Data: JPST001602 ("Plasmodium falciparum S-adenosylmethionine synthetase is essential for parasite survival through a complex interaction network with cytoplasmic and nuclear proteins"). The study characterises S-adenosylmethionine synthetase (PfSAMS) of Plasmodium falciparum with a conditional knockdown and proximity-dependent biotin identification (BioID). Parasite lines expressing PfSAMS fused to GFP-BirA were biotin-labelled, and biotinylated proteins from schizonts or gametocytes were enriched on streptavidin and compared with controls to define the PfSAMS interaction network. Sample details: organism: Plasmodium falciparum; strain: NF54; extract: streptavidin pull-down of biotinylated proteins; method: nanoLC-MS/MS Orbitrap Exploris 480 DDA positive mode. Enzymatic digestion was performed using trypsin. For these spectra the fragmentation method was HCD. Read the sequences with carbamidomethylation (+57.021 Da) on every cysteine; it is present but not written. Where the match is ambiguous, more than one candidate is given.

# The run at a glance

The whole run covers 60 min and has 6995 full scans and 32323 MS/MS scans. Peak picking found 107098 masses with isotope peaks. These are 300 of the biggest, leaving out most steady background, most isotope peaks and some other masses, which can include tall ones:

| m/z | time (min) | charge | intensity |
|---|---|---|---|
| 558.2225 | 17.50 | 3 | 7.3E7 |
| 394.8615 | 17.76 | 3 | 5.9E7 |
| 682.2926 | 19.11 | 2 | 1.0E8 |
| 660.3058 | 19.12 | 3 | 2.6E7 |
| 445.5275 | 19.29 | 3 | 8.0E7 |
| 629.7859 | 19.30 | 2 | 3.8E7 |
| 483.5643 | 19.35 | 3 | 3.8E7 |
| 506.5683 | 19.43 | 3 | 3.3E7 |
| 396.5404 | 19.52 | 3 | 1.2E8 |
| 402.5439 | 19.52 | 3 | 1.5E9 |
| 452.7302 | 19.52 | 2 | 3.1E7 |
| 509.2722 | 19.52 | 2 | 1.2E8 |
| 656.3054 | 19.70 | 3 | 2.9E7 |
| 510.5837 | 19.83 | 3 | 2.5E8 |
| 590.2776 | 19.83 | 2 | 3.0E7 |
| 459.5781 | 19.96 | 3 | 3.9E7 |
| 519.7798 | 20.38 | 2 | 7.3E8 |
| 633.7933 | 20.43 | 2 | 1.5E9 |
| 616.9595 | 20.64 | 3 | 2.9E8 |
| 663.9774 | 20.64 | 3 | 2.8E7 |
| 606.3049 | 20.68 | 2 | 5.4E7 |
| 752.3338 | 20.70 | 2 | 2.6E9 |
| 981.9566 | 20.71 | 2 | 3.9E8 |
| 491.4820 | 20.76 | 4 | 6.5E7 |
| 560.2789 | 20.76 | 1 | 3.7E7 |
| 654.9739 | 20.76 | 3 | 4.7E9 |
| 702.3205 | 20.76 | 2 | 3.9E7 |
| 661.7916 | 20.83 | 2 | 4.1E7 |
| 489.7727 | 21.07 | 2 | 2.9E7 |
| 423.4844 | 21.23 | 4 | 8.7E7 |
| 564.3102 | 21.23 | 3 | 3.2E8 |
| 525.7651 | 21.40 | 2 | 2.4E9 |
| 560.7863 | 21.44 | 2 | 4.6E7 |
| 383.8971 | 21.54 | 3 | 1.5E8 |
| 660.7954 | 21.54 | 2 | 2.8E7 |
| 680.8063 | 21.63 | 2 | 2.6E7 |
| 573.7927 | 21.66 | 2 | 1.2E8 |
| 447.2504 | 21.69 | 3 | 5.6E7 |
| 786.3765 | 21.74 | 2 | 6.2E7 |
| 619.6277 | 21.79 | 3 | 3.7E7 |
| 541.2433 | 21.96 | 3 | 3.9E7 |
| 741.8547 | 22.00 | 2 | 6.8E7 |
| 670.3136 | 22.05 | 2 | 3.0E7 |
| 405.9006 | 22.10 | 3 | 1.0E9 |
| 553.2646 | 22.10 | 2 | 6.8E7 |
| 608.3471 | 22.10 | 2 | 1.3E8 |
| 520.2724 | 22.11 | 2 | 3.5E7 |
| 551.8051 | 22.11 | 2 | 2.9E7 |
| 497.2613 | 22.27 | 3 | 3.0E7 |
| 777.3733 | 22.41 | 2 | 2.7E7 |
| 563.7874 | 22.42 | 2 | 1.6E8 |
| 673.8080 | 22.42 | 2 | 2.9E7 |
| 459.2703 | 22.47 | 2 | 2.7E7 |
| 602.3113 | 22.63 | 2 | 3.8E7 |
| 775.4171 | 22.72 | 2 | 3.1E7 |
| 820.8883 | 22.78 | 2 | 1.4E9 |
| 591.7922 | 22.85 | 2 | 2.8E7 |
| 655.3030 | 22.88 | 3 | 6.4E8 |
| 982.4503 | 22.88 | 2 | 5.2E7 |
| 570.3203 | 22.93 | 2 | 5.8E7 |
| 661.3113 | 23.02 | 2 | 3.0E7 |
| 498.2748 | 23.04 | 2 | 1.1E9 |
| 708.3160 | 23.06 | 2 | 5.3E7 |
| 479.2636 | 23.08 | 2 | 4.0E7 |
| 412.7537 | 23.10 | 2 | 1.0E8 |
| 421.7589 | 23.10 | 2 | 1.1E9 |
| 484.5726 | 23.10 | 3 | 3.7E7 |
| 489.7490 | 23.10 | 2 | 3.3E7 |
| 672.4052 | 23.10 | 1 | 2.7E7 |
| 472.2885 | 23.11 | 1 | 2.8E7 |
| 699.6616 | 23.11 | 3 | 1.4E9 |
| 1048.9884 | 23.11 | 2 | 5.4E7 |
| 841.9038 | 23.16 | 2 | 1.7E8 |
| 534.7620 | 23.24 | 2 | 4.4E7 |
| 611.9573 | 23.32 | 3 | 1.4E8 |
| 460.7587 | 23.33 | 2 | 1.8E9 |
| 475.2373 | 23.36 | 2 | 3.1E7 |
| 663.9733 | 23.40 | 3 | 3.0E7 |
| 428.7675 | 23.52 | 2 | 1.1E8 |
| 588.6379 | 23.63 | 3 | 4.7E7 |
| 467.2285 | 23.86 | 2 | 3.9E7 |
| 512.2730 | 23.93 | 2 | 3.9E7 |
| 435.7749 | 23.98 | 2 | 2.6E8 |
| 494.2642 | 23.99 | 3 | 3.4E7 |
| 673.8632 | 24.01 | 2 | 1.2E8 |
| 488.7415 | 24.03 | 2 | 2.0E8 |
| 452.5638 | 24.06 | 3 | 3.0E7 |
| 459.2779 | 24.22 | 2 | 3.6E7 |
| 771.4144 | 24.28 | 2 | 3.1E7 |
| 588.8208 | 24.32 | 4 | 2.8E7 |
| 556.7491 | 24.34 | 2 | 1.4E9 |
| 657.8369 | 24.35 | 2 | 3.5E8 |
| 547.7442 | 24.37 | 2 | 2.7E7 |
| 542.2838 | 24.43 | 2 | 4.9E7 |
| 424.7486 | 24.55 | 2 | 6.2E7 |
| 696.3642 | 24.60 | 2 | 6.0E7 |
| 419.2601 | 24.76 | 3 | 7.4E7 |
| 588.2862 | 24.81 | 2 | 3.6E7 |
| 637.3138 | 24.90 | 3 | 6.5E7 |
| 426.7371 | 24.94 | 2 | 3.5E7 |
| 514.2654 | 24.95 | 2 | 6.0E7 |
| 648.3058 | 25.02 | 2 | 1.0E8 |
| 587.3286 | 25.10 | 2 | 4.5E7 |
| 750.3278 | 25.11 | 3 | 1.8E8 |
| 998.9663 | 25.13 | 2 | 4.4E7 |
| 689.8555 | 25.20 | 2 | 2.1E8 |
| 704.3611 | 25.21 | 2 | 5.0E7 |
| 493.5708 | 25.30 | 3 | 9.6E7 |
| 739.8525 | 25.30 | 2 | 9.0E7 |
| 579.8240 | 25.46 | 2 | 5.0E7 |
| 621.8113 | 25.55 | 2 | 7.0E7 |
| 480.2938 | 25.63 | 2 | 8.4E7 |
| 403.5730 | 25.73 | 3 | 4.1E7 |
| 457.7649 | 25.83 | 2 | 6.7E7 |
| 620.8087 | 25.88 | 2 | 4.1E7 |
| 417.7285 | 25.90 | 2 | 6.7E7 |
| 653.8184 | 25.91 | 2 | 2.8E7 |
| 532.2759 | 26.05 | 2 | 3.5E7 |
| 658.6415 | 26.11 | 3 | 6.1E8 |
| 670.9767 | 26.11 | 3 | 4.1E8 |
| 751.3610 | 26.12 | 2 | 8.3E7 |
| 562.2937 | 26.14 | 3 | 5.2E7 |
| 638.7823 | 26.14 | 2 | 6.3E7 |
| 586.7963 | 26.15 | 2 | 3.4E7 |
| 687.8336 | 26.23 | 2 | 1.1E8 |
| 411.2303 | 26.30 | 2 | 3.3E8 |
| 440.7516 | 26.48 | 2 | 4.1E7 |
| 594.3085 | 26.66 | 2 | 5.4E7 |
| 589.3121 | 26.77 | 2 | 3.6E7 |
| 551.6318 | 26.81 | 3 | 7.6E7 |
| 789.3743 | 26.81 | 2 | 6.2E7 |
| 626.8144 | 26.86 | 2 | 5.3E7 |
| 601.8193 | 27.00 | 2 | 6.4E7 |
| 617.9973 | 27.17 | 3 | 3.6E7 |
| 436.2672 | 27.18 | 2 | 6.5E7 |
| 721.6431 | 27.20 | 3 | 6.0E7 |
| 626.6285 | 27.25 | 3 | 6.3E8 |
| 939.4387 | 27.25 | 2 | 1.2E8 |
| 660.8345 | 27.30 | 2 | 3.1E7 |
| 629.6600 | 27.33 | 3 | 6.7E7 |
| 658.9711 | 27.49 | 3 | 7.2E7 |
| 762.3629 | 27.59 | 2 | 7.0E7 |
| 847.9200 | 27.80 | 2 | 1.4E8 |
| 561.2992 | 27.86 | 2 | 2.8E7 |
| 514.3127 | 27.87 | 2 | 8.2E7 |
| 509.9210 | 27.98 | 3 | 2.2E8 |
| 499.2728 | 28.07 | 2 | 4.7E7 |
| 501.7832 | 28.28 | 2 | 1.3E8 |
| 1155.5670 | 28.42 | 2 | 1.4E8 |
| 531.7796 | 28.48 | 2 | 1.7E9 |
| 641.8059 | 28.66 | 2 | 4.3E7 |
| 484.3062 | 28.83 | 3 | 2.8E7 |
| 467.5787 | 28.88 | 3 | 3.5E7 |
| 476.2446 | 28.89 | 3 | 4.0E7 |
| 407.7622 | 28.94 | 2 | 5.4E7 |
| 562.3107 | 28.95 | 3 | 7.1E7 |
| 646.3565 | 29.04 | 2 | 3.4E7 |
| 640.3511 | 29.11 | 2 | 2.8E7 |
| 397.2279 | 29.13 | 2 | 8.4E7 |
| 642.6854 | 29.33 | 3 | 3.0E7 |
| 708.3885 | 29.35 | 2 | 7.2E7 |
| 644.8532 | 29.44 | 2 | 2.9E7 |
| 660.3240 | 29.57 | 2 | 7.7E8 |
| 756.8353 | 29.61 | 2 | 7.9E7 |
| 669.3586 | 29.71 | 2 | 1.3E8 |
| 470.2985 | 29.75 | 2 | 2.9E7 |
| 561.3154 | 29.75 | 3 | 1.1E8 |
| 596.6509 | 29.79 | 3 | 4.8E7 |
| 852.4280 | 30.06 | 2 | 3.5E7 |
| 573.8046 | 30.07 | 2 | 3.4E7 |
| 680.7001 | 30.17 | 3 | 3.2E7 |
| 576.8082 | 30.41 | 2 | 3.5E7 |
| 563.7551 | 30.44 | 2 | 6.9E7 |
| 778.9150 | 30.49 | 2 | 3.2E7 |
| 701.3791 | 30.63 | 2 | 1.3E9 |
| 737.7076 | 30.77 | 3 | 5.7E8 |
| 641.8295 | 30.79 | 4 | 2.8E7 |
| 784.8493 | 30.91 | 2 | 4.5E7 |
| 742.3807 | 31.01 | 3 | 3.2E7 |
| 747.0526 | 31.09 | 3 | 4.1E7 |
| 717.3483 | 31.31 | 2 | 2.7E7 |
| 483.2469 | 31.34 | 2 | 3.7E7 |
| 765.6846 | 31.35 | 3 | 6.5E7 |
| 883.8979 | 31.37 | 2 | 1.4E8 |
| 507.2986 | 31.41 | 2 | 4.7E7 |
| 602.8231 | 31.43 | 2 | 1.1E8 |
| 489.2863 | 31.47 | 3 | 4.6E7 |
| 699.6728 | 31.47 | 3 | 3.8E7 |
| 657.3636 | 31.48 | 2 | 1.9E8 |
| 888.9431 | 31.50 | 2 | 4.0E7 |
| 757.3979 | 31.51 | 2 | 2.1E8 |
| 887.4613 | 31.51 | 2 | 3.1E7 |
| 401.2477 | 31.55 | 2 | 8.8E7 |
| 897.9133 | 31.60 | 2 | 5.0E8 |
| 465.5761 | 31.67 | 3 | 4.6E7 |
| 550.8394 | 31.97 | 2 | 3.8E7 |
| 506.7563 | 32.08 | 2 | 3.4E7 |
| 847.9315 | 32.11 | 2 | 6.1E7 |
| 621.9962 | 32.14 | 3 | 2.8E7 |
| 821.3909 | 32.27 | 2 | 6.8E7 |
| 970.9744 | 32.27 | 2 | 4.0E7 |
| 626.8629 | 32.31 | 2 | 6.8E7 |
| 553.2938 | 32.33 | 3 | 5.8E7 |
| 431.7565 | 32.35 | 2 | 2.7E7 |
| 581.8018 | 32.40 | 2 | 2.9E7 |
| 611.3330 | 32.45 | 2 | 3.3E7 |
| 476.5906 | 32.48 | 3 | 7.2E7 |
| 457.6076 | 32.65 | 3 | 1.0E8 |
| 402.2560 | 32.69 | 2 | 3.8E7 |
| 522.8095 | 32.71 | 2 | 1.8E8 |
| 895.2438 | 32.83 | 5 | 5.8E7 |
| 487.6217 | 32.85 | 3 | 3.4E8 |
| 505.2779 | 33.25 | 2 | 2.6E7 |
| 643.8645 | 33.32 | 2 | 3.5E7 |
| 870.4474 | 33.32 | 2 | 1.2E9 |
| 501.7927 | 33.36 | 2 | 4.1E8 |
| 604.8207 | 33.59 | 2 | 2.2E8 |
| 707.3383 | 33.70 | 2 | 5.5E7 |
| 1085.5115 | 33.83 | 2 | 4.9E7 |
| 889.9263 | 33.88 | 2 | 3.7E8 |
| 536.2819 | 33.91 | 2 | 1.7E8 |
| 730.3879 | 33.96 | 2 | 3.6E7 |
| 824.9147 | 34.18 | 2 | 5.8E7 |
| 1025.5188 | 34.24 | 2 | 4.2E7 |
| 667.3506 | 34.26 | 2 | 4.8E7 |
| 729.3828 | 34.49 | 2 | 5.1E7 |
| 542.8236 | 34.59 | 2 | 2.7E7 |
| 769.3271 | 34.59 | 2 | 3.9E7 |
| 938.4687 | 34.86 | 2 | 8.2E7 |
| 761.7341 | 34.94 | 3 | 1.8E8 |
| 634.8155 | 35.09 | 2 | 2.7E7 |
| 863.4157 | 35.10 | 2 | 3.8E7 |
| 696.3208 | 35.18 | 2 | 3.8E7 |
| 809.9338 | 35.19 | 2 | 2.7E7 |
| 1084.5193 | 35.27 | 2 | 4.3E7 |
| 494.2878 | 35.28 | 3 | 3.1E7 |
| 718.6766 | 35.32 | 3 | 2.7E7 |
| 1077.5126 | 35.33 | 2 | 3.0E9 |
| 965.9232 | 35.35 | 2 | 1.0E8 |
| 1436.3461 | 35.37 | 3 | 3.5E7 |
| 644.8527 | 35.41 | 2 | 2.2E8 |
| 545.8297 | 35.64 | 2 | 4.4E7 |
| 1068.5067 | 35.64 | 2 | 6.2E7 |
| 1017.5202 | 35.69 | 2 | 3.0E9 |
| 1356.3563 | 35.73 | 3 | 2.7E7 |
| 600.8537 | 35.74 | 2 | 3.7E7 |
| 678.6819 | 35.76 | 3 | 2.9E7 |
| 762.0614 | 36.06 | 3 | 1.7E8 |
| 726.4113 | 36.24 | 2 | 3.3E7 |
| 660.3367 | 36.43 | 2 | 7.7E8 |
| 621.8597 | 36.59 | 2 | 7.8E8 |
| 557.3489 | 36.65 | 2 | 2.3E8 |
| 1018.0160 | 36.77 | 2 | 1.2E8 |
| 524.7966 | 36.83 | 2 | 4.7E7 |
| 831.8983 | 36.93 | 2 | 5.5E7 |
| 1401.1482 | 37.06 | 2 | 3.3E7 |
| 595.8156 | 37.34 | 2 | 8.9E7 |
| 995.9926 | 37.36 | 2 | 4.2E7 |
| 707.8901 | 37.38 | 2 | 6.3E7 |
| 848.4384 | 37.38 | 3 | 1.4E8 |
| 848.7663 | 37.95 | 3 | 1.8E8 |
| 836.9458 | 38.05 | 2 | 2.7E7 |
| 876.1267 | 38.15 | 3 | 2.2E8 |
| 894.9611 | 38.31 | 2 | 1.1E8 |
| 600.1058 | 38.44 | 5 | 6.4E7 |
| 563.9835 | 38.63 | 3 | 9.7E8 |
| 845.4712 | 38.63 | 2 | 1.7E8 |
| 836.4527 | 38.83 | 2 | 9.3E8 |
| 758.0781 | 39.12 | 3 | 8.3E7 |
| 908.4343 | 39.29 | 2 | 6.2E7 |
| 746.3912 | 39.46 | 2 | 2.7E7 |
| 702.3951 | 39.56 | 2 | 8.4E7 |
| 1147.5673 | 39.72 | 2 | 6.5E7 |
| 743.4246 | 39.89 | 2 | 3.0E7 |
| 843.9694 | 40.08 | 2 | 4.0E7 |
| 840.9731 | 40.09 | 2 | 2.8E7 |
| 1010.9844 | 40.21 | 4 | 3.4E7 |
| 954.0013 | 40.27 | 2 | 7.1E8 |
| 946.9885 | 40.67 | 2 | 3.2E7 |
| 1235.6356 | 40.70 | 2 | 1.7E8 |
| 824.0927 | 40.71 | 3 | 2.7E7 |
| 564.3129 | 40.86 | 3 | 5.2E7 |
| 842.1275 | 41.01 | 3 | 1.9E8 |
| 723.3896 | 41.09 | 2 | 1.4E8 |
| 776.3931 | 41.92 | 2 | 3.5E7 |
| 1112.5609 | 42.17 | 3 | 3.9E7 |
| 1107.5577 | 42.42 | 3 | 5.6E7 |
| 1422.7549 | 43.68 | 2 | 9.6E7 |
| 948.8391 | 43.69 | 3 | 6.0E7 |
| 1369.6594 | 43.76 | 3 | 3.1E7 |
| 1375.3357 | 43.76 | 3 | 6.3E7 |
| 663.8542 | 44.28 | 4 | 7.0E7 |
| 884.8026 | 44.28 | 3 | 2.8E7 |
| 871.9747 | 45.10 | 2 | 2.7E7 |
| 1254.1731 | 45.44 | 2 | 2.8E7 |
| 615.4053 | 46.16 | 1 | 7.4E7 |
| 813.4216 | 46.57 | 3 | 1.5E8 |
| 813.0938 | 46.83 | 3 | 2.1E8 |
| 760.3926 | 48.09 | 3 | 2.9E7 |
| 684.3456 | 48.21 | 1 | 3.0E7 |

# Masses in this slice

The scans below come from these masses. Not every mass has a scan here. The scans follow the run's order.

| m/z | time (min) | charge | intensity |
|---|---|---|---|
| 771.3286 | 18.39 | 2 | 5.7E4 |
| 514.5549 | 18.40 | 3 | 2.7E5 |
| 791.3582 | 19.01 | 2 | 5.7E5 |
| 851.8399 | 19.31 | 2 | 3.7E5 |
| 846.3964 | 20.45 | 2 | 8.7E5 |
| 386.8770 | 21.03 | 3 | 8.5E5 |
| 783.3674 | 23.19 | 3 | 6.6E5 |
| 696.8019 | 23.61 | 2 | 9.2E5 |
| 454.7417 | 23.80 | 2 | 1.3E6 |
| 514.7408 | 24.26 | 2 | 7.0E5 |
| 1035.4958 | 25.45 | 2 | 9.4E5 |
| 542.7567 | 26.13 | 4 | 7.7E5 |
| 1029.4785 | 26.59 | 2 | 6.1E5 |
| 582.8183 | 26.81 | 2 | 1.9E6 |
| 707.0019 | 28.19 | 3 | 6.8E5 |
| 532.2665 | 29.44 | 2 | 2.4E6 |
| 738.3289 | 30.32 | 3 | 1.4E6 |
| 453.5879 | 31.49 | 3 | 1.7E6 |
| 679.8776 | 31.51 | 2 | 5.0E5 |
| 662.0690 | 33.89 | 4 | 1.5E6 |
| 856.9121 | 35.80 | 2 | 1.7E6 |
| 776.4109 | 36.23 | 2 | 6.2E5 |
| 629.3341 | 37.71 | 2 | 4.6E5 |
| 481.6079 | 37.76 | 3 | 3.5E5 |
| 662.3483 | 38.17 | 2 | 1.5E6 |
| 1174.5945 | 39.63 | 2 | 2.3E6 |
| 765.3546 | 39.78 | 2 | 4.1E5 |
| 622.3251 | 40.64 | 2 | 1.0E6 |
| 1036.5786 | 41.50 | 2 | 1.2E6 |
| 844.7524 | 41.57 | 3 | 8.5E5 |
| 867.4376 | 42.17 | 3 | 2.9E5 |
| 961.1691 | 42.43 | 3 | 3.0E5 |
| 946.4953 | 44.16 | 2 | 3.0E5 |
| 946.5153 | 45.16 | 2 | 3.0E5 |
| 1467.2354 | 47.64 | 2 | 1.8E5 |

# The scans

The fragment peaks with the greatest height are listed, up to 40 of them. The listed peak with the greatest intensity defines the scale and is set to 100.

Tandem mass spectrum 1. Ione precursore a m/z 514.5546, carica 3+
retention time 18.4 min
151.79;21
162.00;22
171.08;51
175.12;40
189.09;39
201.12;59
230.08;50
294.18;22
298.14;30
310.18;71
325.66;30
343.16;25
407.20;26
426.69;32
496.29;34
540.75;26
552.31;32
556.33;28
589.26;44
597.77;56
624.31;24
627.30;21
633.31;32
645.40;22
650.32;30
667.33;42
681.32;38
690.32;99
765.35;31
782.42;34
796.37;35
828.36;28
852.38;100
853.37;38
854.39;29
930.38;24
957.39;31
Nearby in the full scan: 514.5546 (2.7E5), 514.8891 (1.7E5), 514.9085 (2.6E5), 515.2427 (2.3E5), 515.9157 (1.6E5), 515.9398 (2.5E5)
Peptide: ESMNDLSDDKMEK
Match confidence: 0.99
Labelled peaks:
* 852.38 = y7
* 597.77 = y10^2+
* 589.26 = y10-17^2+
* 189.09 = a2
* 426.69 = y7^2+
* 765.35 = y6
* 650.32 = y5
* 325.66 = y5^2+
* 540.75 = y9^2+
* 407.20 = y3
* 343.16 = int NDL

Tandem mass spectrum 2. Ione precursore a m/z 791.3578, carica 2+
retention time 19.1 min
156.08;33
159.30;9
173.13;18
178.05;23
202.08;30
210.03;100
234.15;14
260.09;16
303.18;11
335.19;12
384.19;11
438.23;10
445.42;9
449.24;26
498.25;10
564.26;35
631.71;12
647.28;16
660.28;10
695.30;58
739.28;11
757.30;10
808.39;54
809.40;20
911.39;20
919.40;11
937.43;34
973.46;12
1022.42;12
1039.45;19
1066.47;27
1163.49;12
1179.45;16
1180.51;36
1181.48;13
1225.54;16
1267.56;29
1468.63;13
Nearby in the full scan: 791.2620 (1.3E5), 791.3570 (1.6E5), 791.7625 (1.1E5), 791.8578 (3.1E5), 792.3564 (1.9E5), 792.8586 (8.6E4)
Peptide: LSNSNEELMDNTSK
Match confidence: 0.99
Labelled peaks:
* 695.30 = y6
* 808.39 = y7
* 1180.51 = y10
* 564.26 = y5
* 937.43 = y8
* 202.08 = int SN
* 1267.56 = y11
* 1066.47 = y9
* 449.24 = y4
* 173.13 = a2
* 234.15 = y2
* 1468.63 = y13
* 1163.49 = y10-17
* 335.19 = y3
* 384.19 = b4-18
* 757.30 = b7-17

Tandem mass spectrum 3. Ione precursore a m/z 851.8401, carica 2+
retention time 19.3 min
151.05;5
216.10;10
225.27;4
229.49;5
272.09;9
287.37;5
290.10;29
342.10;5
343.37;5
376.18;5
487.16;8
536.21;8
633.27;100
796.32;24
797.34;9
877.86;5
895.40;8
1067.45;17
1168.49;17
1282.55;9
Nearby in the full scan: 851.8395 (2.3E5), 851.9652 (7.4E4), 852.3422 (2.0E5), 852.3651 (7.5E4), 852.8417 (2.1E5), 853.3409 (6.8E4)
Peptide: SSDMNTGDVYPCNDK
Match confidence: 0.99
Labelled peaks:
* 633.27 = y5
* 290.10 = b3
* 796.32 = y6
* 1067.45 = y9
* 1168.49 = y10
* 216.10 = int NT
* 1282.55 = y11
* 272.09 = b3-18
* 536.21 = y4
* 895.40 = y7
* 487.16 = int PCND
* 376.18 = y3

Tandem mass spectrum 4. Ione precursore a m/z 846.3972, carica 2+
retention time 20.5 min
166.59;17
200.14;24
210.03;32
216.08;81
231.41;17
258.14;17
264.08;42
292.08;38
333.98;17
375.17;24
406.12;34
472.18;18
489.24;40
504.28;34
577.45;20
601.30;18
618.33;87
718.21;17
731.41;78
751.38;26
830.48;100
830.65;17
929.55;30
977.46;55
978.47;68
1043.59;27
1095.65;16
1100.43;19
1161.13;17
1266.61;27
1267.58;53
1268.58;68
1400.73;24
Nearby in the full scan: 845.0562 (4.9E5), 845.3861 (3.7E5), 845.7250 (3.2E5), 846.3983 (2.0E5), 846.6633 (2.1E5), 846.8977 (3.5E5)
Peptide: CMNDQNVVINTQQK
Match confidence: 0.99
Labelled peaks:
* 830.48 = y7
* 618.33 = y5
* 731.41 = y6
* 264.08 = a2
* 292.08 = b2
* 406.12 = b3
* 504.28 = y4
* 929.55 = y8
* 1043.59 = y9
* 1400.73 = y12
* 472.18 = int NDQN
* 601.30 = y5-17
* 258.14 = y2-17

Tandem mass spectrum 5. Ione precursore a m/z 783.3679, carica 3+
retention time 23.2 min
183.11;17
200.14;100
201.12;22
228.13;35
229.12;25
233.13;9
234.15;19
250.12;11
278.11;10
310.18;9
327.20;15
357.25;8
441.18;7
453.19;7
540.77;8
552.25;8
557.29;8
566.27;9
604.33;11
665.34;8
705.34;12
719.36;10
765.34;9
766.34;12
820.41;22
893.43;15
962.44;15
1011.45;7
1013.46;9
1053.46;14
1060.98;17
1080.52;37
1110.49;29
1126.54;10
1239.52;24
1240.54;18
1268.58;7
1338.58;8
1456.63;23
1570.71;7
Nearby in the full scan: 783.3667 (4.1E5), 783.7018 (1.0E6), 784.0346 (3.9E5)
Peptide: NLVNNSHISECPYTDEQISK
Match confidence: 0.90
Labelled peaks:
* 200.14 = a2
* 1080.52 = y9
* 228.13 = b2
* 1456.63 = y12
* 201.12 = int IS
* 820.41 = y7
* 234.15 = y2
* 1240.54 = y10
* 1060.98 = y18^2+
* 183.11 = int IS-18
* 327.20 = b3
* 604.33 = y5
* 719.36 = y6
* 310.18 = b3-17
* 540.77 = y9^2+
* 453.19 = int NNSH
* 1268.58 = b11
* 1011.45 = y17^2+
Likely co-fragmented peptide: EVVEGCSTGMCPLK (2+, m/z 783.85): b2 229.12, y3 357.25, y6 705.34, y8 893.43, y9 1053.46, y11 1239.52, y12 1338.58

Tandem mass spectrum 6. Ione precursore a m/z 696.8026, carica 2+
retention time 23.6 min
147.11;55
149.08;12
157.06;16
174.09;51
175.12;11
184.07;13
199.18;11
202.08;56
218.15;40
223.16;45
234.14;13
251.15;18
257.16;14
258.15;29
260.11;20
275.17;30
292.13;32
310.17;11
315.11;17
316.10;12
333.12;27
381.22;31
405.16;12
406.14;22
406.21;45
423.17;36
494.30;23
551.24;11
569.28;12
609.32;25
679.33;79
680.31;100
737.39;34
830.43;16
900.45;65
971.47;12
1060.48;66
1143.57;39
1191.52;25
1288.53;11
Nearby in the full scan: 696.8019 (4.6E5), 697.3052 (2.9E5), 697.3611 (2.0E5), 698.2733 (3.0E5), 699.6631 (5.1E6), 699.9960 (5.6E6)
Peptide: NSMCYQDLYAK
Match confidence: 0.99
Labelled peaks:
* 1060.48 = y8
* 900.45 = y7
* 202.08 = b2
* 147.11 = y1
* 174.09 = a2
* 218.15 = y2
* 737.39 = y6
* 292.13 = int YQ
* 381.22 = y3
* 333.12 = b3
* 1191.52 = y9
* 609.32 = y5
* 494.30 = y4
* 315.11 = b3-18
* 184.07 = b2-18
* 316.10 = b3-17

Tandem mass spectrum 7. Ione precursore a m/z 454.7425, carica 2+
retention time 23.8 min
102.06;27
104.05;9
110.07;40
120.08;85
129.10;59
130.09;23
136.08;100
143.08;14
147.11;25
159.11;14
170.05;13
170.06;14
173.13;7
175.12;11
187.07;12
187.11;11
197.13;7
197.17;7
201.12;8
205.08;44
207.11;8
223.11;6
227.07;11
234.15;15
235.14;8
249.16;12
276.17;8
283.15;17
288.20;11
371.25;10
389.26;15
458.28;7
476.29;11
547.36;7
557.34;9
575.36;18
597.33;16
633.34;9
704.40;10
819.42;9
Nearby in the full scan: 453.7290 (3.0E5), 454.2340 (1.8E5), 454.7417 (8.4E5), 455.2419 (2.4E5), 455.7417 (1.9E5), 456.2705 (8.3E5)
Peptide: KFISVEDA
Match confidence: 0.99
Labelled peaks:
* 120.08 = immonium F
* 205.08 = y2
* 102.06 = immonium E
* 575.36 = b5
* 389.26 = b3
* 187.07 = y2-18
* 476.29 = b4
* 371.25 = b3-18
* 704.40 = b6
* 819.42 = b7
* 557.34 = b5-18
* 276.17 = b2
* 458.28 = b4-18

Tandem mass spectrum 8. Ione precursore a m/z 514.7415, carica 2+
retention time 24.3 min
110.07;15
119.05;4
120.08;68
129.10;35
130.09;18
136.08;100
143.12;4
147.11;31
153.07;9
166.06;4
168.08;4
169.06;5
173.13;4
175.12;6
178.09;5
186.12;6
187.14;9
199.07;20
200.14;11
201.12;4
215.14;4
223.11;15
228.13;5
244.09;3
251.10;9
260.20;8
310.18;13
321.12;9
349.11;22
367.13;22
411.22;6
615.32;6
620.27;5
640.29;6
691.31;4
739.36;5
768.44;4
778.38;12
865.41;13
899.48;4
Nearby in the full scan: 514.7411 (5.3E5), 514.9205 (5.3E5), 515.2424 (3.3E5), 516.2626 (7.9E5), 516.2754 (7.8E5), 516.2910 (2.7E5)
Peptide: YSYGFTYK
Match confidence: 0.99
Labelled peaks:
* 136.08 = immonium Y
* 120.08 = immonium F
* 129.10 = y1-18
* 147.11 = y1
* 130.09 = y1-17
* 223.11 = a2
* 310.18 = y2
* 865.41 = y7
* 778.38 = y6
* 251.10 = b2
* 615.32 = y5
* 411.22 = y3

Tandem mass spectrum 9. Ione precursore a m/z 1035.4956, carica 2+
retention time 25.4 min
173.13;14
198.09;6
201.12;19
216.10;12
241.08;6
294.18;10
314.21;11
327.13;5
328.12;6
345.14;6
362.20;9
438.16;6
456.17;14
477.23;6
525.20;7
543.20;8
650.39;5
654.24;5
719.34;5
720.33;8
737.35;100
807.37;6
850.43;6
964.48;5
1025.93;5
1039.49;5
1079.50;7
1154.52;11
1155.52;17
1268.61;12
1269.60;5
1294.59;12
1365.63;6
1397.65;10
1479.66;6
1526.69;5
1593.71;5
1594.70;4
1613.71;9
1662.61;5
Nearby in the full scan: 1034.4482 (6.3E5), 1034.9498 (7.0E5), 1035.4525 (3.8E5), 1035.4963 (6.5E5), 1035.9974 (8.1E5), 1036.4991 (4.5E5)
Peptide: SIIYNNASQDNIPYDNTK
Match confidence: 0.99
Labelled peaks:
* 737.35 = y6
* 201.12 = b2
* 173.13 = a2
* 216.10 = int SQ
* 1294.59 = y11
* 314.21 = b3
* 362.20 = y3
* 720.33 = y6-17
* 1079.50 = y9
* 477.23 = y4
* 198.09 = int SQ-18
* 1365.63 = y12
* 850.43 = y7
* 1479.66 = y13
* 719.34 = y6-18
* 1593.71 = y14
* 964.48 = y8

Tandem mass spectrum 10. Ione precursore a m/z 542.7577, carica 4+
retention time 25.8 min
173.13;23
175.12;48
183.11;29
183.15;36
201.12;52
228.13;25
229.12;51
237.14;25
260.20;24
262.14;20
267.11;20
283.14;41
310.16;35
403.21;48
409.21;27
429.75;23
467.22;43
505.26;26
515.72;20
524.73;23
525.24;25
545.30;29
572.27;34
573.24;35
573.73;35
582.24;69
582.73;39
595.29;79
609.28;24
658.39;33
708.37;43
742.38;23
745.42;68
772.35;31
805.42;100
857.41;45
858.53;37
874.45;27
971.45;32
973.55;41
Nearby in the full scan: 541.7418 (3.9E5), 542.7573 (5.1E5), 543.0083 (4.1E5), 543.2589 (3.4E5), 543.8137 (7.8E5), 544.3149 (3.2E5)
Peptide: EHGHSASLNDDLSPLQYER
Match confidence: 0.90
Labelled peaks:
* 805.42 = y6
* 595.29 = y4
* 582.24 = b11^2+
* 201.12 = int SL
* 229.12 = int DL
* 403.21 = y6^2+
* 175.12 = y1
* 708.37 = y5
* 467.22 = y3
* 573.73 = b11-17^2+
* 573.24 = b11-18^2+
* 183.11 = int SL-18
* 874.45 = y7-18
* 228.13 = int LN
* 524.73 = b10^2+
* 173.13 = int SL-28
* 515.72 = b10-18^2+
* 267.11 = b2

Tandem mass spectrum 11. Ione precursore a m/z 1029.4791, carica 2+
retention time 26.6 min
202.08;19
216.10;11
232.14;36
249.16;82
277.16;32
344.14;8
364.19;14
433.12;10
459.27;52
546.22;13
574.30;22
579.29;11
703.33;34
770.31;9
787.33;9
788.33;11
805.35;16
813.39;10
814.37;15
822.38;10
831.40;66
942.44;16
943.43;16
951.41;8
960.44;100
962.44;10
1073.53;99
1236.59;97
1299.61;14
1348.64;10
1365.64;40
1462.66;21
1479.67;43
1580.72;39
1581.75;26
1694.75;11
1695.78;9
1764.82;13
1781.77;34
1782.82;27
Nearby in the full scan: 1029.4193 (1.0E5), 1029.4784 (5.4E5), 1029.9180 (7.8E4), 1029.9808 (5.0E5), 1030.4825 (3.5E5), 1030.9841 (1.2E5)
Peptide: YLSNTNEYLEQEDNLGR
Match confidence: 0.99
Labelled peaks:
* 960.44 = y8
* 1073.53 = y9
* 1236.59 = y10
* 249.16 = a2
* 831.40 = y7
* 459.27 = y4
* 1479.67 = y12
* 1365.64 = y11
* 1580.72 = y13
* 232.14 = y2
* 703.33 = y6
* 1781.77 = y15
* 277.16 = b2
* 574.30 = y5
* 1462.66 = y12-17
* 202.08 = int SN
* 943.43 = y8-17
* 942.44 = y8-18
* 805.35 = b7-17
* 814.37 = y7-17
* 364.19 = b3
* 579.29 = b5
* 216.10 = int NT
* 1694.75 = y14
* 813.39 = y7-18

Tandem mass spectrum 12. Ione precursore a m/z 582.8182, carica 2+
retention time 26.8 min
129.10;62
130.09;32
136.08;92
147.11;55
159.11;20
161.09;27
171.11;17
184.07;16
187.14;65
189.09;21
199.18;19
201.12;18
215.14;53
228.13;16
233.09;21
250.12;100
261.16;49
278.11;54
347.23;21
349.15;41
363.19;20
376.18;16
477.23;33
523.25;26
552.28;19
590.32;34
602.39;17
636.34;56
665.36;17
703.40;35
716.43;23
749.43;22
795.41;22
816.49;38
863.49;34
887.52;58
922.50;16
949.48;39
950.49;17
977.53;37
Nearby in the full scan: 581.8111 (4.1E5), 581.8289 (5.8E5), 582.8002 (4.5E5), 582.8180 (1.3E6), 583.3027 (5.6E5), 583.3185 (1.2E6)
Peptide: NYALIINSEK
Match confidence: 0.99
Labelled peaks:
* 250.12 = a2
* 136.08 = immonium Y
* 129.10 = y1-18
* 887.52 = y8
* 147.11 = y1
* 278.11 = b2
* 349.15 = b3
* 816.49 = y7
* 703.40 = y6
* 590.32 = y5
* 477.23 = y4
* 130.09 = y1-17
* 363.19 = y3
* 228.13 = int IN

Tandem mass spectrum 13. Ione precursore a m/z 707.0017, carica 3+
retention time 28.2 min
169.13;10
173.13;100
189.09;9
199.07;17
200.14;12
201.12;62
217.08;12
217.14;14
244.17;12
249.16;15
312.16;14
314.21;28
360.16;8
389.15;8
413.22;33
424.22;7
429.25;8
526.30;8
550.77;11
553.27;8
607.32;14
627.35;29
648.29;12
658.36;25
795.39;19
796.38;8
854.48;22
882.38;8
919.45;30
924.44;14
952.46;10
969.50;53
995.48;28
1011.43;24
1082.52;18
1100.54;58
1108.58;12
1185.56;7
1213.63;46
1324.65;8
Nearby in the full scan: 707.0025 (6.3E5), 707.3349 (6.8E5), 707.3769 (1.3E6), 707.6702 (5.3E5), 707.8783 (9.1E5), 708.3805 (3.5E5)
Peptide: KCLDMFSELAENKENYK
Match confidence: 0.99
Labelled peaks:
* 995.48 = y8
* 1011.43 = b8
* 795.39 = y6
* 924.44 = y7
* 648.29 = b5
* 1108.58 = y9
* 1324.65 = y11
* 553.27 = y4
* 882.38 = b7
* 424.22 = y3

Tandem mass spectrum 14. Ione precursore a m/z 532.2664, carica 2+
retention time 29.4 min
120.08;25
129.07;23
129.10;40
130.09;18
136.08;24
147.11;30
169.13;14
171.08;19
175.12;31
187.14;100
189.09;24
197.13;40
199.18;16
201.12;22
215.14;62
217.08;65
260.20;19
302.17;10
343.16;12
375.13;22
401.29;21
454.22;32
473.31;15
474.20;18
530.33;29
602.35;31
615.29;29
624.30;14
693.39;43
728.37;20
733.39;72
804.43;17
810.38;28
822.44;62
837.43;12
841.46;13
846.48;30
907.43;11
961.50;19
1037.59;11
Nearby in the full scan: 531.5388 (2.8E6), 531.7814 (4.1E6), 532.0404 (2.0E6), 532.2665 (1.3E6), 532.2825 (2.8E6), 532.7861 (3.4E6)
Peptide: GVPWDNFTK
Match confidence: 0.99
Labelled peaks:
* 129.10 = a2
* 454.22 = y7^2+
* 147.11 = y1
* 810.38 = y6
* 120.08 = immonium F
* 130.09 = y1-17
* 624.30 = y5
* 907.43 = y7
Likely co-fragmented peptide: TDLMENVIK (2+, m/z 531.78): b2 217.08, y2 260.20, y4 473.31, y5 602.35, y6 733.39, y7 846.48, y8 961.50

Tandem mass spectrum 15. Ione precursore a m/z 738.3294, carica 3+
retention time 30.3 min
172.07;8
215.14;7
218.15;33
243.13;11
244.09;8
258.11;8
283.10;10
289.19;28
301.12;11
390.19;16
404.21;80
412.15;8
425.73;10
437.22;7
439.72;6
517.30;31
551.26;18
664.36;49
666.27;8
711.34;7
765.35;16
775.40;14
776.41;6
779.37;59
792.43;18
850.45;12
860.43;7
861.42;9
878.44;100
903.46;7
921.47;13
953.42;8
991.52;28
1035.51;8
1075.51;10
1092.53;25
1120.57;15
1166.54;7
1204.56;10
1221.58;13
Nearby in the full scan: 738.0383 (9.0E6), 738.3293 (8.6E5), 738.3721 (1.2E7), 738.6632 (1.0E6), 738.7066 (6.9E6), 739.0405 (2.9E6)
Peptide: YSNDNHMWIVNEYEEAAK
Match confidence: 0.60
Labelled peaks:
* 218.15 = y2
* 289.19 = y3
* 953.42 = y8

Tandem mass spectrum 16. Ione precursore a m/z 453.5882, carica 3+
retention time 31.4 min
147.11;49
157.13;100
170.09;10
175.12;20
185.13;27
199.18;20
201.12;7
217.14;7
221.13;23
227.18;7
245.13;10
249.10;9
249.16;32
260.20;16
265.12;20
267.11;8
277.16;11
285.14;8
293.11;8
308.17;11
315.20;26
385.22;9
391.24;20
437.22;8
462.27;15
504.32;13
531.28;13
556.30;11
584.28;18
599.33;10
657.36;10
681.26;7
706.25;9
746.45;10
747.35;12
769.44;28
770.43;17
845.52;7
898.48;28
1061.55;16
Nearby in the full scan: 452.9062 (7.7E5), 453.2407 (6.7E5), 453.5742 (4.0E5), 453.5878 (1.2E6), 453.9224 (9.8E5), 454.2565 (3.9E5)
Peptide: ALIYEGLHFPAK
Match confidence: 0.99
Labelled peaks:
* 157.13 = a2
* 147.11 = y1
* 249.16 = int IY-28
* 898.48 = y8
* 769.44 = y7
* 185.13 = b2
* 315.20 = y3
* 199.18 = int LI-28
* 265.12 = int YE-28
* 1061.55 = y9
* 462.27 = y4
* 531.28 = y9^2+
* 308.17 = int GLH
* 277.16 = int IY
* 599.33 = y5
* 245.13 = int FP
* 385.22 = y7^2+
* 437.22 = int EGLH
* 293.11 = int YE
* 285.14 = int HF
* 227.18 = int LI
* 201.12 = y2-17
Likely co-fragmented peptide: NMEHVELIMLK (3+, m/z 452.91): y2 260.20, y3 391.24, y4 504.32, y6 746.45, y7 845.52

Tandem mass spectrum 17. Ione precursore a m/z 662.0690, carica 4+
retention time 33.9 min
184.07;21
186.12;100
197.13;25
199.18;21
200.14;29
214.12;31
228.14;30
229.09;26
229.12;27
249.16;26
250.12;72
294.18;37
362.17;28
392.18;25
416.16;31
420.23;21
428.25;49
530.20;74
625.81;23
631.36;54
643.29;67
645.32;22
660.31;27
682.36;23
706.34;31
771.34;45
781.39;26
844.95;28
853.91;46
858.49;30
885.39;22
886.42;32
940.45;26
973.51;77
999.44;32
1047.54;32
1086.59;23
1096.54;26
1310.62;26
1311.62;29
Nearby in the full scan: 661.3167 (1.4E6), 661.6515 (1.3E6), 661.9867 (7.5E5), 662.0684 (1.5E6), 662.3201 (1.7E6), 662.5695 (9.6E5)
Peptide: DYHNIQNNFNANNIDNISHIFK
Match confidence: 0.99
Labelled peaks:
* 973.51 = y8
* 530.20 = b4
* 643.29 = b5
* 631.36 = y5
* 771.34 = b6
* 294.18 = y2
* 999.44 = b8
* 416.16 = b3
* 858.49 = y7
* 1086.59 = y9
* 885.39 = b7

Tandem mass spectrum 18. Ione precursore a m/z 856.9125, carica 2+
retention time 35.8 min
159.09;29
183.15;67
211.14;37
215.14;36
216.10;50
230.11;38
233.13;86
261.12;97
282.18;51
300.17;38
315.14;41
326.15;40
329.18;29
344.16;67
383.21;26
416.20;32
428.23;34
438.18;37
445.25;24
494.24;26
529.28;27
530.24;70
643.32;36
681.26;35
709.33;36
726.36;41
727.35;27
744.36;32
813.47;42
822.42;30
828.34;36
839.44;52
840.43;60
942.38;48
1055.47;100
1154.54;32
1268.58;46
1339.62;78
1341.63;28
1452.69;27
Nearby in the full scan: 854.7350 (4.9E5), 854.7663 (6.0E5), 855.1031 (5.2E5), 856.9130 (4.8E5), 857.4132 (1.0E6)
Peptide: YPIANVLNFNECMK
Match confidence: 0.99
Labelled peaks:
* 1055.47 = y8
* 261.12 = b2
* 233.13 = a2
* 1339.62 = y11
* 282.18 = int PIA
* 942.38 = y7
* 1268.58 = y10
* 438.18 = y3
* 828.34 = y6
* 1154.54 = y9
* 1452.69 = y12
* 445.25 = b4

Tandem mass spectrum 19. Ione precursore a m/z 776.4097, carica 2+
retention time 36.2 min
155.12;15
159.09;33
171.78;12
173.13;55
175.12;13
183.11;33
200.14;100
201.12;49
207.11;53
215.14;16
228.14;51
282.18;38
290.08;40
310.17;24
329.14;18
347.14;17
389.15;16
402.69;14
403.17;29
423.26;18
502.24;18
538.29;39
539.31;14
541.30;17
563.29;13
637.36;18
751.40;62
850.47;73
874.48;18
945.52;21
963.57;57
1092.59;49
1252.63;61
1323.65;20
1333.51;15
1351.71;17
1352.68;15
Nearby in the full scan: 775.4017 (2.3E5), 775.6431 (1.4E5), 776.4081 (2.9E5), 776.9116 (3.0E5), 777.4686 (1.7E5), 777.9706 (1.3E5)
Peptide: ISVCEIVNVDIYK
Match confidence: 0.99
Labelled peaks:
* 850.47 = y7
* 751.40 = y6
* 1252.63 = y10
* 173.13 = a2
* 1092.59 = y9
* 201.12 = b2
* 290.08 = int CE
* 538.29 = y4
* 282.18 = b3-18
* 183.11 = b2-18
* 403.17 = int CEI
* 310.17 = y2
* 423.26 = y3
* 329.14 = int NVD
* 637.36 = y5
* 347.14 = int SVC
* 389.15 = int VCE

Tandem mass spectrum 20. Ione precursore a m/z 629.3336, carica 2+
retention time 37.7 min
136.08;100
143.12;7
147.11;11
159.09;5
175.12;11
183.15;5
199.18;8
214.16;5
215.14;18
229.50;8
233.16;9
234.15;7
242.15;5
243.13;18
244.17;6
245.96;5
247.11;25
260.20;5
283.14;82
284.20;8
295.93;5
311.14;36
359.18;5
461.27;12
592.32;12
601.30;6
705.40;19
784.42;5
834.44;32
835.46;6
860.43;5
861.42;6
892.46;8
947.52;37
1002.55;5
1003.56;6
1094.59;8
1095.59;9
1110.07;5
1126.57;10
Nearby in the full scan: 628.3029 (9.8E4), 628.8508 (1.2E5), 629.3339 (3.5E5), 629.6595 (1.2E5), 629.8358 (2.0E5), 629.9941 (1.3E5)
Peptide: YFIELMNLSK
Match confidence: 0.99
Labelled peaks:
* 136.08 = immonium Y
* 283.14 = a2
* 947.52 = y8
* 311.14 = b2
* 834.44 = y7
* 705.40 = y6
* 215.14 = int IE-28
* 243.13 = int IE
* 592.32 = y5
* 461.27 = y4
* 147.11 = y1
* 1095.59 = y9 isotope
* 1094.59 = y9
* 234.15 = y2
* 359.18 = int LMN

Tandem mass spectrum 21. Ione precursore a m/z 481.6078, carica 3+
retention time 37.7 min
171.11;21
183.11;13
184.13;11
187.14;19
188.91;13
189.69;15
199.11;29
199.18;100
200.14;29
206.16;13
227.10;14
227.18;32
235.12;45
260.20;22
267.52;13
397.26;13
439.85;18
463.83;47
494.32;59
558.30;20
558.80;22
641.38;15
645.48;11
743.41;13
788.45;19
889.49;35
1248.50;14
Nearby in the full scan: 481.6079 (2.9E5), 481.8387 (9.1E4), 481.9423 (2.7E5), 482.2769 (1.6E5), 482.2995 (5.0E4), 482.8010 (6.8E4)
Peptide: LITPETFFPHLK
Match confidence: 0.99
Labelled peaks:
* 199.18 = a2
* 494.32 = y4
* 235.12 = int PH
* 889.49 = y7
* 227.18 = b2
* 199.11 = int TP
* 260.20 = y2
* 171.11 = int TP-28
* 558.30 = y9^2+
* 788.45 = y6
* 641.38 = y5
* 227.10 = int PE
* 397.26 = y3

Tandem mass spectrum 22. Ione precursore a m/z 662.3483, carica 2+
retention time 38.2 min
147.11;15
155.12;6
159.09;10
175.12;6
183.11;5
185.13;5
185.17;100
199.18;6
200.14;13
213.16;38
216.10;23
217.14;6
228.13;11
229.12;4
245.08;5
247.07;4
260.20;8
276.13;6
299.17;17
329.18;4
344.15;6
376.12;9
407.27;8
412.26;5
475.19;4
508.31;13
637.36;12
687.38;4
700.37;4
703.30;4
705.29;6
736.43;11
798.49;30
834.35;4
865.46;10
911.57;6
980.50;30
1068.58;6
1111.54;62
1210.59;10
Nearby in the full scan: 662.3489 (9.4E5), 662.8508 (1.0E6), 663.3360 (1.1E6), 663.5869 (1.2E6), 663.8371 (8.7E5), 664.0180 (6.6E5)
Peptide: LVMDEVETFLK
Match confidence: 0.99
Labelled peaks:
* 185.17 = a2
* 1111.54 = y9
* 213.16 = b2
* 980.50 = y8
* 147.11 = y1
* 508.31 = y4
* 637.36 = y5
* 736.43 = y6
* 865.46 = y7
* 1210.59 = y10
* 376.12 = int MDE
* 260.20 = y2
* 407.27 = y3
* 344.15 = int DEV
* 245.08 = int DE
* 475.19 = int VMDE
* 247.07 = int MD
* 229.12 = int EV

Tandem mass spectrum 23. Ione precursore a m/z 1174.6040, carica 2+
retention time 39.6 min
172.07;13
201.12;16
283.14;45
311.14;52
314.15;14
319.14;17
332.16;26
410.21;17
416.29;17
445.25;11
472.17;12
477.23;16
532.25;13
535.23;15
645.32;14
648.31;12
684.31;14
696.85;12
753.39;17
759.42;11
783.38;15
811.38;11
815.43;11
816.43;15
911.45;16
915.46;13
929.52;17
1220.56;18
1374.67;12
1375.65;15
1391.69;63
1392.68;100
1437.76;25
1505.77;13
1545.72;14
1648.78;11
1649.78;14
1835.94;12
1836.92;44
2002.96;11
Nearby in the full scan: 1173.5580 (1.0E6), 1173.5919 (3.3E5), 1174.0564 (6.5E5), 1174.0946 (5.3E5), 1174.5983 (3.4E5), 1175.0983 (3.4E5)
Peptide: GIDFHNVQPLFVSGADDYLIK
Match confidence: 0.60
Labelled peaks:
* 1437.76 = y13
* 911.45 = b8
* 783.38 = b7
* 684.31 = b6

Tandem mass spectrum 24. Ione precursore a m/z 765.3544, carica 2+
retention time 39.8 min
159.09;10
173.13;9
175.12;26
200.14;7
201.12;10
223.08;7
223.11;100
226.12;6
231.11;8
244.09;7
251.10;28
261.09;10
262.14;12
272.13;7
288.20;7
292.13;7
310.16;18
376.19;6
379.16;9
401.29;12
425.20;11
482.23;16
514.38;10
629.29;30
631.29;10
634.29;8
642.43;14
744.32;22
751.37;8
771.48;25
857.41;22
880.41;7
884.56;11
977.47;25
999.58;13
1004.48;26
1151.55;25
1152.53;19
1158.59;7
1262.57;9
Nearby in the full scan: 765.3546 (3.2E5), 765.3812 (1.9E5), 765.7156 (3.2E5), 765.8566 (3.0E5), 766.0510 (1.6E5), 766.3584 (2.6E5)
Peptide: SYQFFLDFGYDK
Match confidence: 0.99
Labelled peaks:
* 223.11 = a2
* 629.29 = y5
* 251.10 = b2
* 1004.48 = y8
* 1151.55 = y9
* 857.41 = y7
* 744.32 = y6
* 482.23 = y4
* 262.14 = y2
* 425.20 = y3
* 631.29 = y10-18^2+
* 379.16 = b3
* 1262.57 = y10-17
* 292.13 = int YQ
* 376.19 = int FLD

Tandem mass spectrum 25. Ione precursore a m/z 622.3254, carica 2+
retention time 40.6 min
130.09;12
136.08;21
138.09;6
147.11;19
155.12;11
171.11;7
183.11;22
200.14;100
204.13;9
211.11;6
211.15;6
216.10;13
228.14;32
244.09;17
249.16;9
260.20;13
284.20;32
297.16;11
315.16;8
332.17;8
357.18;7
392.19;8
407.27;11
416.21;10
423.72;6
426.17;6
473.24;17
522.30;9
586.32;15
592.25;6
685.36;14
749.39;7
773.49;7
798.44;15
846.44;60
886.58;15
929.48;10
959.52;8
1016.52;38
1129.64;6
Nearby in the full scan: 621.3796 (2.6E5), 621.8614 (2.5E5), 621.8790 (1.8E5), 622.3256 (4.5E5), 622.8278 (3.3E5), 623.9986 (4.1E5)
Peptide: NLSMLYDFIK
Match confidence: 0.99
Labelled peaks:
* 200.14 = a2
* 1016.52 = y8
* 228.14 = b2
* 136.08 = immonium Y
* 147.11 = y1
* 798.44 = y6
* 685.36 = y5
* 260.20 = y2
* 130.09 = y1-17
* 297.16 = b3-18
* 407.27 = y3
* 929.48 = y7
* 522.30 = y4
* 332.17 = int LSM
* 315.16 = b3
* 392.19 = int LYD
* 426.17 = int YDF
* 211.11 = b2-17
Likely co-fragmented peptide: LGILPYLGPDGK (2+, m/z 621.86): b2 171.11, y2 204.13, b3 284.20, y4 416.21, y5 473.24, y6 586.32, y7 749.39, y8 846.44, y9 959.52

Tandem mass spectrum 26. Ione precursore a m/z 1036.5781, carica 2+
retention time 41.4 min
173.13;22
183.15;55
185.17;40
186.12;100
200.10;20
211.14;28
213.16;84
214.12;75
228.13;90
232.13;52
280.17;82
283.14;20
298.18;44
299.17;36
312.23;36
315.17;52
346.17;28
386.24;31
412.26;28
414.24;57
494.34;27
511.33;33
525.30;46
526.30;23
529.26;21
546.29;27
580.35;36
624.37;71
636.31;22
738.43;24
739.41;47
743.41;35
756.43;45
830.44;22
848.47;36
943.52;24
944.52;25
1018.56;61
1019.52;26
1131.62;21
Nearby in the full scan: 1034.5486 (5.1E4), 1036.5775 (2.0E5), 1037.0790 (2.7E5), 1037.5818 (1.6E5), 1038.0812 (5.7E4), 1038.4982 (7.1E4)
Peptide: VLVQASYSIGIANPISLNVN
Match confidence: 0.90
Labelled peaks:
* 228.13 = int VQ
* 213.16 = b2
* 280.17 = int PIS-18
* 214.12 = y2-18
* 624.37 = int PISLNV
* 1018.56 = b10
* 414.24 = int SLNV
* 183.15 = int PI-28
* 232.13 = y2
* 315.17 = int SLN
* 525.30 = int PISLN
* 756.43 = y7
* 298.18 = int PIS
* 185.17 = a2
* 299.17 = int VQA
* 312.23 = b3
* 580.35 = b6-18
* 743.41 = b7-18
* 511.33 = b5
* 211.14 = int PI
* 346.17 = y3
* 412.26 = int LVQA
* 546.29 = y5
* 944.52 = b9-17
* 830.44 = b8-18
* 529.26 = y5-17
* 200.10 = int QA
* 283.14 = int ANP

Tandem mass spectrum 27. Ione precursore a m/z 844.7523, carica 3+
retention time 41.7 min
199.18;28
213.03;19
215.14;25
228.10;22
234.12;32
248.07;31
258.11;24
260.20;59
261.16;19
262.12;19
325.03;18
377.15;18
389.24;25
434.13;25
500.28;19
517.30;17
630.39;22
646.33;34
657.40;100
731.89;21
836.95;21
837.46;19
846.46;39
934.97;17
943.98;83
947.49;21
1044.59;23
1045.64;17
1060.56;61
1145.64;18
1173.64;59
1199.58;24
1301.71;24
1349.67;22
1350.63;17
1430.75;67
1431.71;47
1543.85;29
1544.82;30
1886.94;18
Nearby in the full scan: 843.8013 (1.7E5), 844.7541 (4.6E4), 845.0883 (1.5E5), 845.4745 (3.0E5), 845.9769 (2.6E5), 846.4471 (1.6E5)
Peptide: SCADVIPSIYNIDKDQFMFLR
Match confidence: 0.60
Labelled peaks:
* 943.98 = y15^2+
* 248.07 = b2
* 434.13 = b4
* 1199.58 = y9
* 1886.94 = y15
* 934.97 = y15-18^2+
Likely co-fragmented peptide: NFDLRPGFIIQELK (2+, m/z 845.47): y2 260.20, b2 262.12, b3 377.15, y3 389.24, y4 517.30, b5 646.33, b9 1060.56, b10 1173.64, b11 1301.71, b12 1430.75

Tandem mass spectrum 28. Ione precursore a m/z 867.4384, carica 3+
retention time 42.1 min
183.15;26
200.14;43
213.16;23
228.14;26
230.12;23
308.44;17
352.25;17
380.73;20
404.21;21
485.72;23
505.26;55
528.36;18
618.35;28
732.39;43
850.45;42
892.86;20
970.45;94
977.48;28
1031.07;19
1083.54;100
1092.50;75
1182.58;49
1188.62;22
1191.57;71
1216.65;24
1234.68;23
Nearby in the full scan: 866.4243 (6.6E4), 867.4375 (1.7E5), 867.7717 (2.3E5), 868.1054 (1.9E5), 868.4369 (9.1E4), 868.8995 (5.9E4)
Peptide: KNPDAEISDLVNLVDNMNITQEK
Match confidence: 0.90
Labelled peaks:
* 1083.54 = b10
* 970.45 = b9
* 1092.50 = y9
* 1191.57 = y10
* 505.26 = y4
* 1182.58 = b11
* 200.14 = int NL-28
* 732.39 = y6
* 618.35 = y5
* 977.48 = y8
* 228.14 = int NL
* 213.16 = int LV
* 485.72 = b9^2+
* 230.12 = int TQ
* 404.21 = y3

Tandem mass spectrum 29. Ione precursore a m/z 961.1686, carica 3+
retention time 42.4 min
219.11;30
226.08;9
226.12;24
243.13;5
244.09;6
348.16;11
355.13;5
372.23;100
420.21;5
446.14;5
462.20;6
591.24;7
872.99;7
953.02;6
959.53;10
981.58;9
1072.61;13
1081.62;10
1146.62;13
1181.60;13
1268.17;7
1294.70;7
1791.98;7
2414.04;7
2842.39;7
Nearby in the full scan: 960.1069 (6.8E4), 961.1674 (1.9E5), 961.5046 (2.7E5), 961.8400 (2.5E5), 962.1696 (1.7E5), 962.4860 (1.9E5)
Peptide: FAENEESNALNIHNLILNNLFVPQK
Match confidence: 0.90
Labelled peaks:
* 372.23 = y3
* 219.11 = b2
* 226.12 = int PQ
* 1072.61 = y9
* 348.16 = b3
* 1081.62 = y19^2+
* 959.53 = y8
* 226.08 = int EN-18
* 591.24 = b5
* 244.09 = int EN
* 462.20 = b4

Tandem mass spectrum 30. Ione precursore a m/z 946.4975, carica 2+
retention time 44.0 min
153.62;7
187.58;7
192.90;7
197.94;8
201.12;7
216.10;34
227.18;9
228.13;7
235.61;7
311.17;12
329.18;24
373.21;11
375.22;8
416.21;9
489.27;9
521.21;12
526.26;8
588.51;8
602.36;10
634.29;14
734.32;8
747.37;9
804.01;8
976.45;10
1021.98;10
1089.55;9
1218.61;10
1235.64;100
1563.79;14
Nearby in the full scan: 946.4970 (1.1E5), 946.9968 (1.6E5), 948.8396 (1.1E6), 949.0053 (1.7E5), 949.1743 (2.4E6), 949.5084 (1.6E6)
Peptide: NTLSQIPYMEILNDIK
Match confidence: 0.90
Labelled peaks:
* 1235.64 = y10
* 216.10 = b2
* 329.18 = b3
* 634.29 = int PYMEI
* 1563.79 = y13
* 521.21 = int PYME
* 311.17 = b3-18
* 1218.61 = y10-17
* 602.36 = y5
* 227.18 = int IL
* 416.21 = b4
* 489.27 = y4
* 526.26 = b5-18
* 375.22 = y3
* 201.12 = int LS
* 228.13 = int LN

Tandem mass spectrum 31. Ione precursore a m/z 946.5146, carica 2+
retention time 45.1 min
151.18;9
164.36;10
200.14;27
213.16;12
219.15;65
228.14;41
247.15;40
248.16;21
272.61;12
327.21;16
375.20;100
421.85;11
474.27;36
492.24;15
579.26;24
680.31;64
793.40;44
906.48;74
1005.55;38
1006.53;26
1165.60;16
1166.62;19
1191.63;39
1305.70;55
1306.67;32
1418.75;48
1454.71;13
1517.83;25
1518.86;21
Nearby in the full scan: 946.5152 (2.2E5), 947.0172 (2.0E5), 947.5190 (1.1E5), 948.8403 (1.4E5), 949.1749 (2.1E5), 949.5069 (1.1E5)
Peptide: FVQVLNWVLLTSDETK
Match confidence: 0.99
Labelled peaks:
* 375.20 = b3
* 906.48 = y8
* 219.15 = a2
* 680.31 = y6
* 1418.75 = y12
* 793.40 = y7
* 228.14 = int VQ
* 247.15 = b2
* 1191.63 = y10
* 1005.55 = y9
* 474.27 = b4
* 200.14 = int VQ-28
* 1517.83 = y13
* 579.26 = y5
* 248.16 = y2
* 327.21 = int VQV
* 492.24 = y4
* 213.16 = int VL

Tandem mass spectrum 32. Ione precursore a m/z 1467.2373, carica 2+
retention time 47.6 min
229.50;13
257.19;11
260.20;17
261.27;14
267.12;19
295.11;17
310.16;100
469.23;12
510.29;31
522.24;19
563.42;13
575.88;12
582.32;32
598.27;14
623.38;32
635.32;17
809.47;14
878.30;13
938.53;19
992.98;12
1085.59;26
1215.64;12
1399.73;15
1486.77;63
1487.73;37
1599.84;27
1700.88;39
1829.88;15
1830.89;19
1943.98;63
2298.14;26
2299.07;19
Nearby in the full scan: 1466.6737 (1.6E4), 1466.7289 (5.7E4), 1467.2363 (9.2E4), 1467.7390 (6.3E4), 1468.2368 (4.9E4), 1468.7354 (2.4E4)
Peptide: none found

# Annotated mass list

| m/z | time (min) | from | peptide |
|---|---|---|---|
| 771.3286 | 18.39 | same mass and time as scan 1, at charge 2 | ESMNDLSDDKMEK |
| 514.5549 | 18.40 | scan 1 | ESMNDLSDDKMEK |
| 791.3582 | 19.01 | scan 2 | LSNSNEELMDNTSK |
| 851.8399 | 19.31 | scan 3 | SSDMNTGDVYPCNDK |
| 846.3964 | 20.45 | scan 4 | CMNDQNVVINTQQK |
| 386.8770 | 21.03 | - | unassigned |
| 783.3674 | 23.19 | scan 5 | NLVNNSHISECPYTDEQISK |
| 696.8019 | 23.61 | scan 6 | NSMCYQDLYAK |
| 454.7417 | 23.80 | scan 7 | KFISVEDA |
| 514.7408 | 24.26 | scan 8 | YSYGFTYK |
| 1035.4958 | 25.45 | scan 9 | SIIYNNASQDNIPYDNTK |
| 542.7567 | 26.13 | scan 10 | EHGHSASLNDDLSPLQYER |
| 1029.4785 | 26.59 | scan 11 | YLSNTNEYLEQEDNLGR |
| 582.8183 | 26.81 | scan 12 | NYALIINSEK |
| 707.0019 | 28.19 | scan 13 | KCLDMFSELAENKENYK |
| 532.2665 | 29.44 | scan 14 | GVPWDNFTK |
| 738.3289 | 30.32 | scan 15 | YSNDNHMWIVNEYEEAAK (uncertain) |
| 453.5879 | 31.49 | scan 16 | ALIYEGLHFPAK |
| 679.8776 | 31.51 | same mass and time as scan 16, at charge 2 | ALIYEGLHFPAK |
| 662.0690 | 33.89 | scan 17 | DYHNIQNNFNANNIDNISHIFK |
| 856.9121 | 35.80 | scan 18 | YPIANVLNFNECMK |
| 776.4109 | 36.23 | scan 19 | ISVCEIVNVDIYK |
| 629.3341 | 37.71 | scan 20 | YFIELMNLSK |
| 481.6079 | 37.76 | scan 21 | LITPETFFPHLK |
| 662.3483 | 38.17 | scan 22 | LVMDEVETFLK |
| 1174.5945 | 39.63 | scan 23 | GIDFHNVQPLFVSGADDYLIK (uncertain) |
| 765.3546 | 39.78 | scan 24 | SYQFFLDFGYDK |
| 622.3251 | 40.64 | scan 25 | NLSMLYDFIK |
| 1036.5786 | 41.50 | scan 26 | VLVQASYSIGIANPISLNVN |
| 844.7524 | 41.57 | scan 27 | SCADVIPSIYNIDKDQFMFLR (uncertain) |
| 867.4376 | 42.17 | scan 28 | KNPDAEISDLVNLVDNMNITQEK |
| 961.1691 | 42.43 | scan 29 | FAENEESNALNIHNLILNNLFVPQK |
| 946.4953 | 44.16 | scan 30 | NTLSQIPYMEILNDIK |
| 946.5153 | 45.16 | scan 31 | FVQVLNWVLLTSDETK |
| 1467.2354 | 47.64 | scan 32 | unassigned |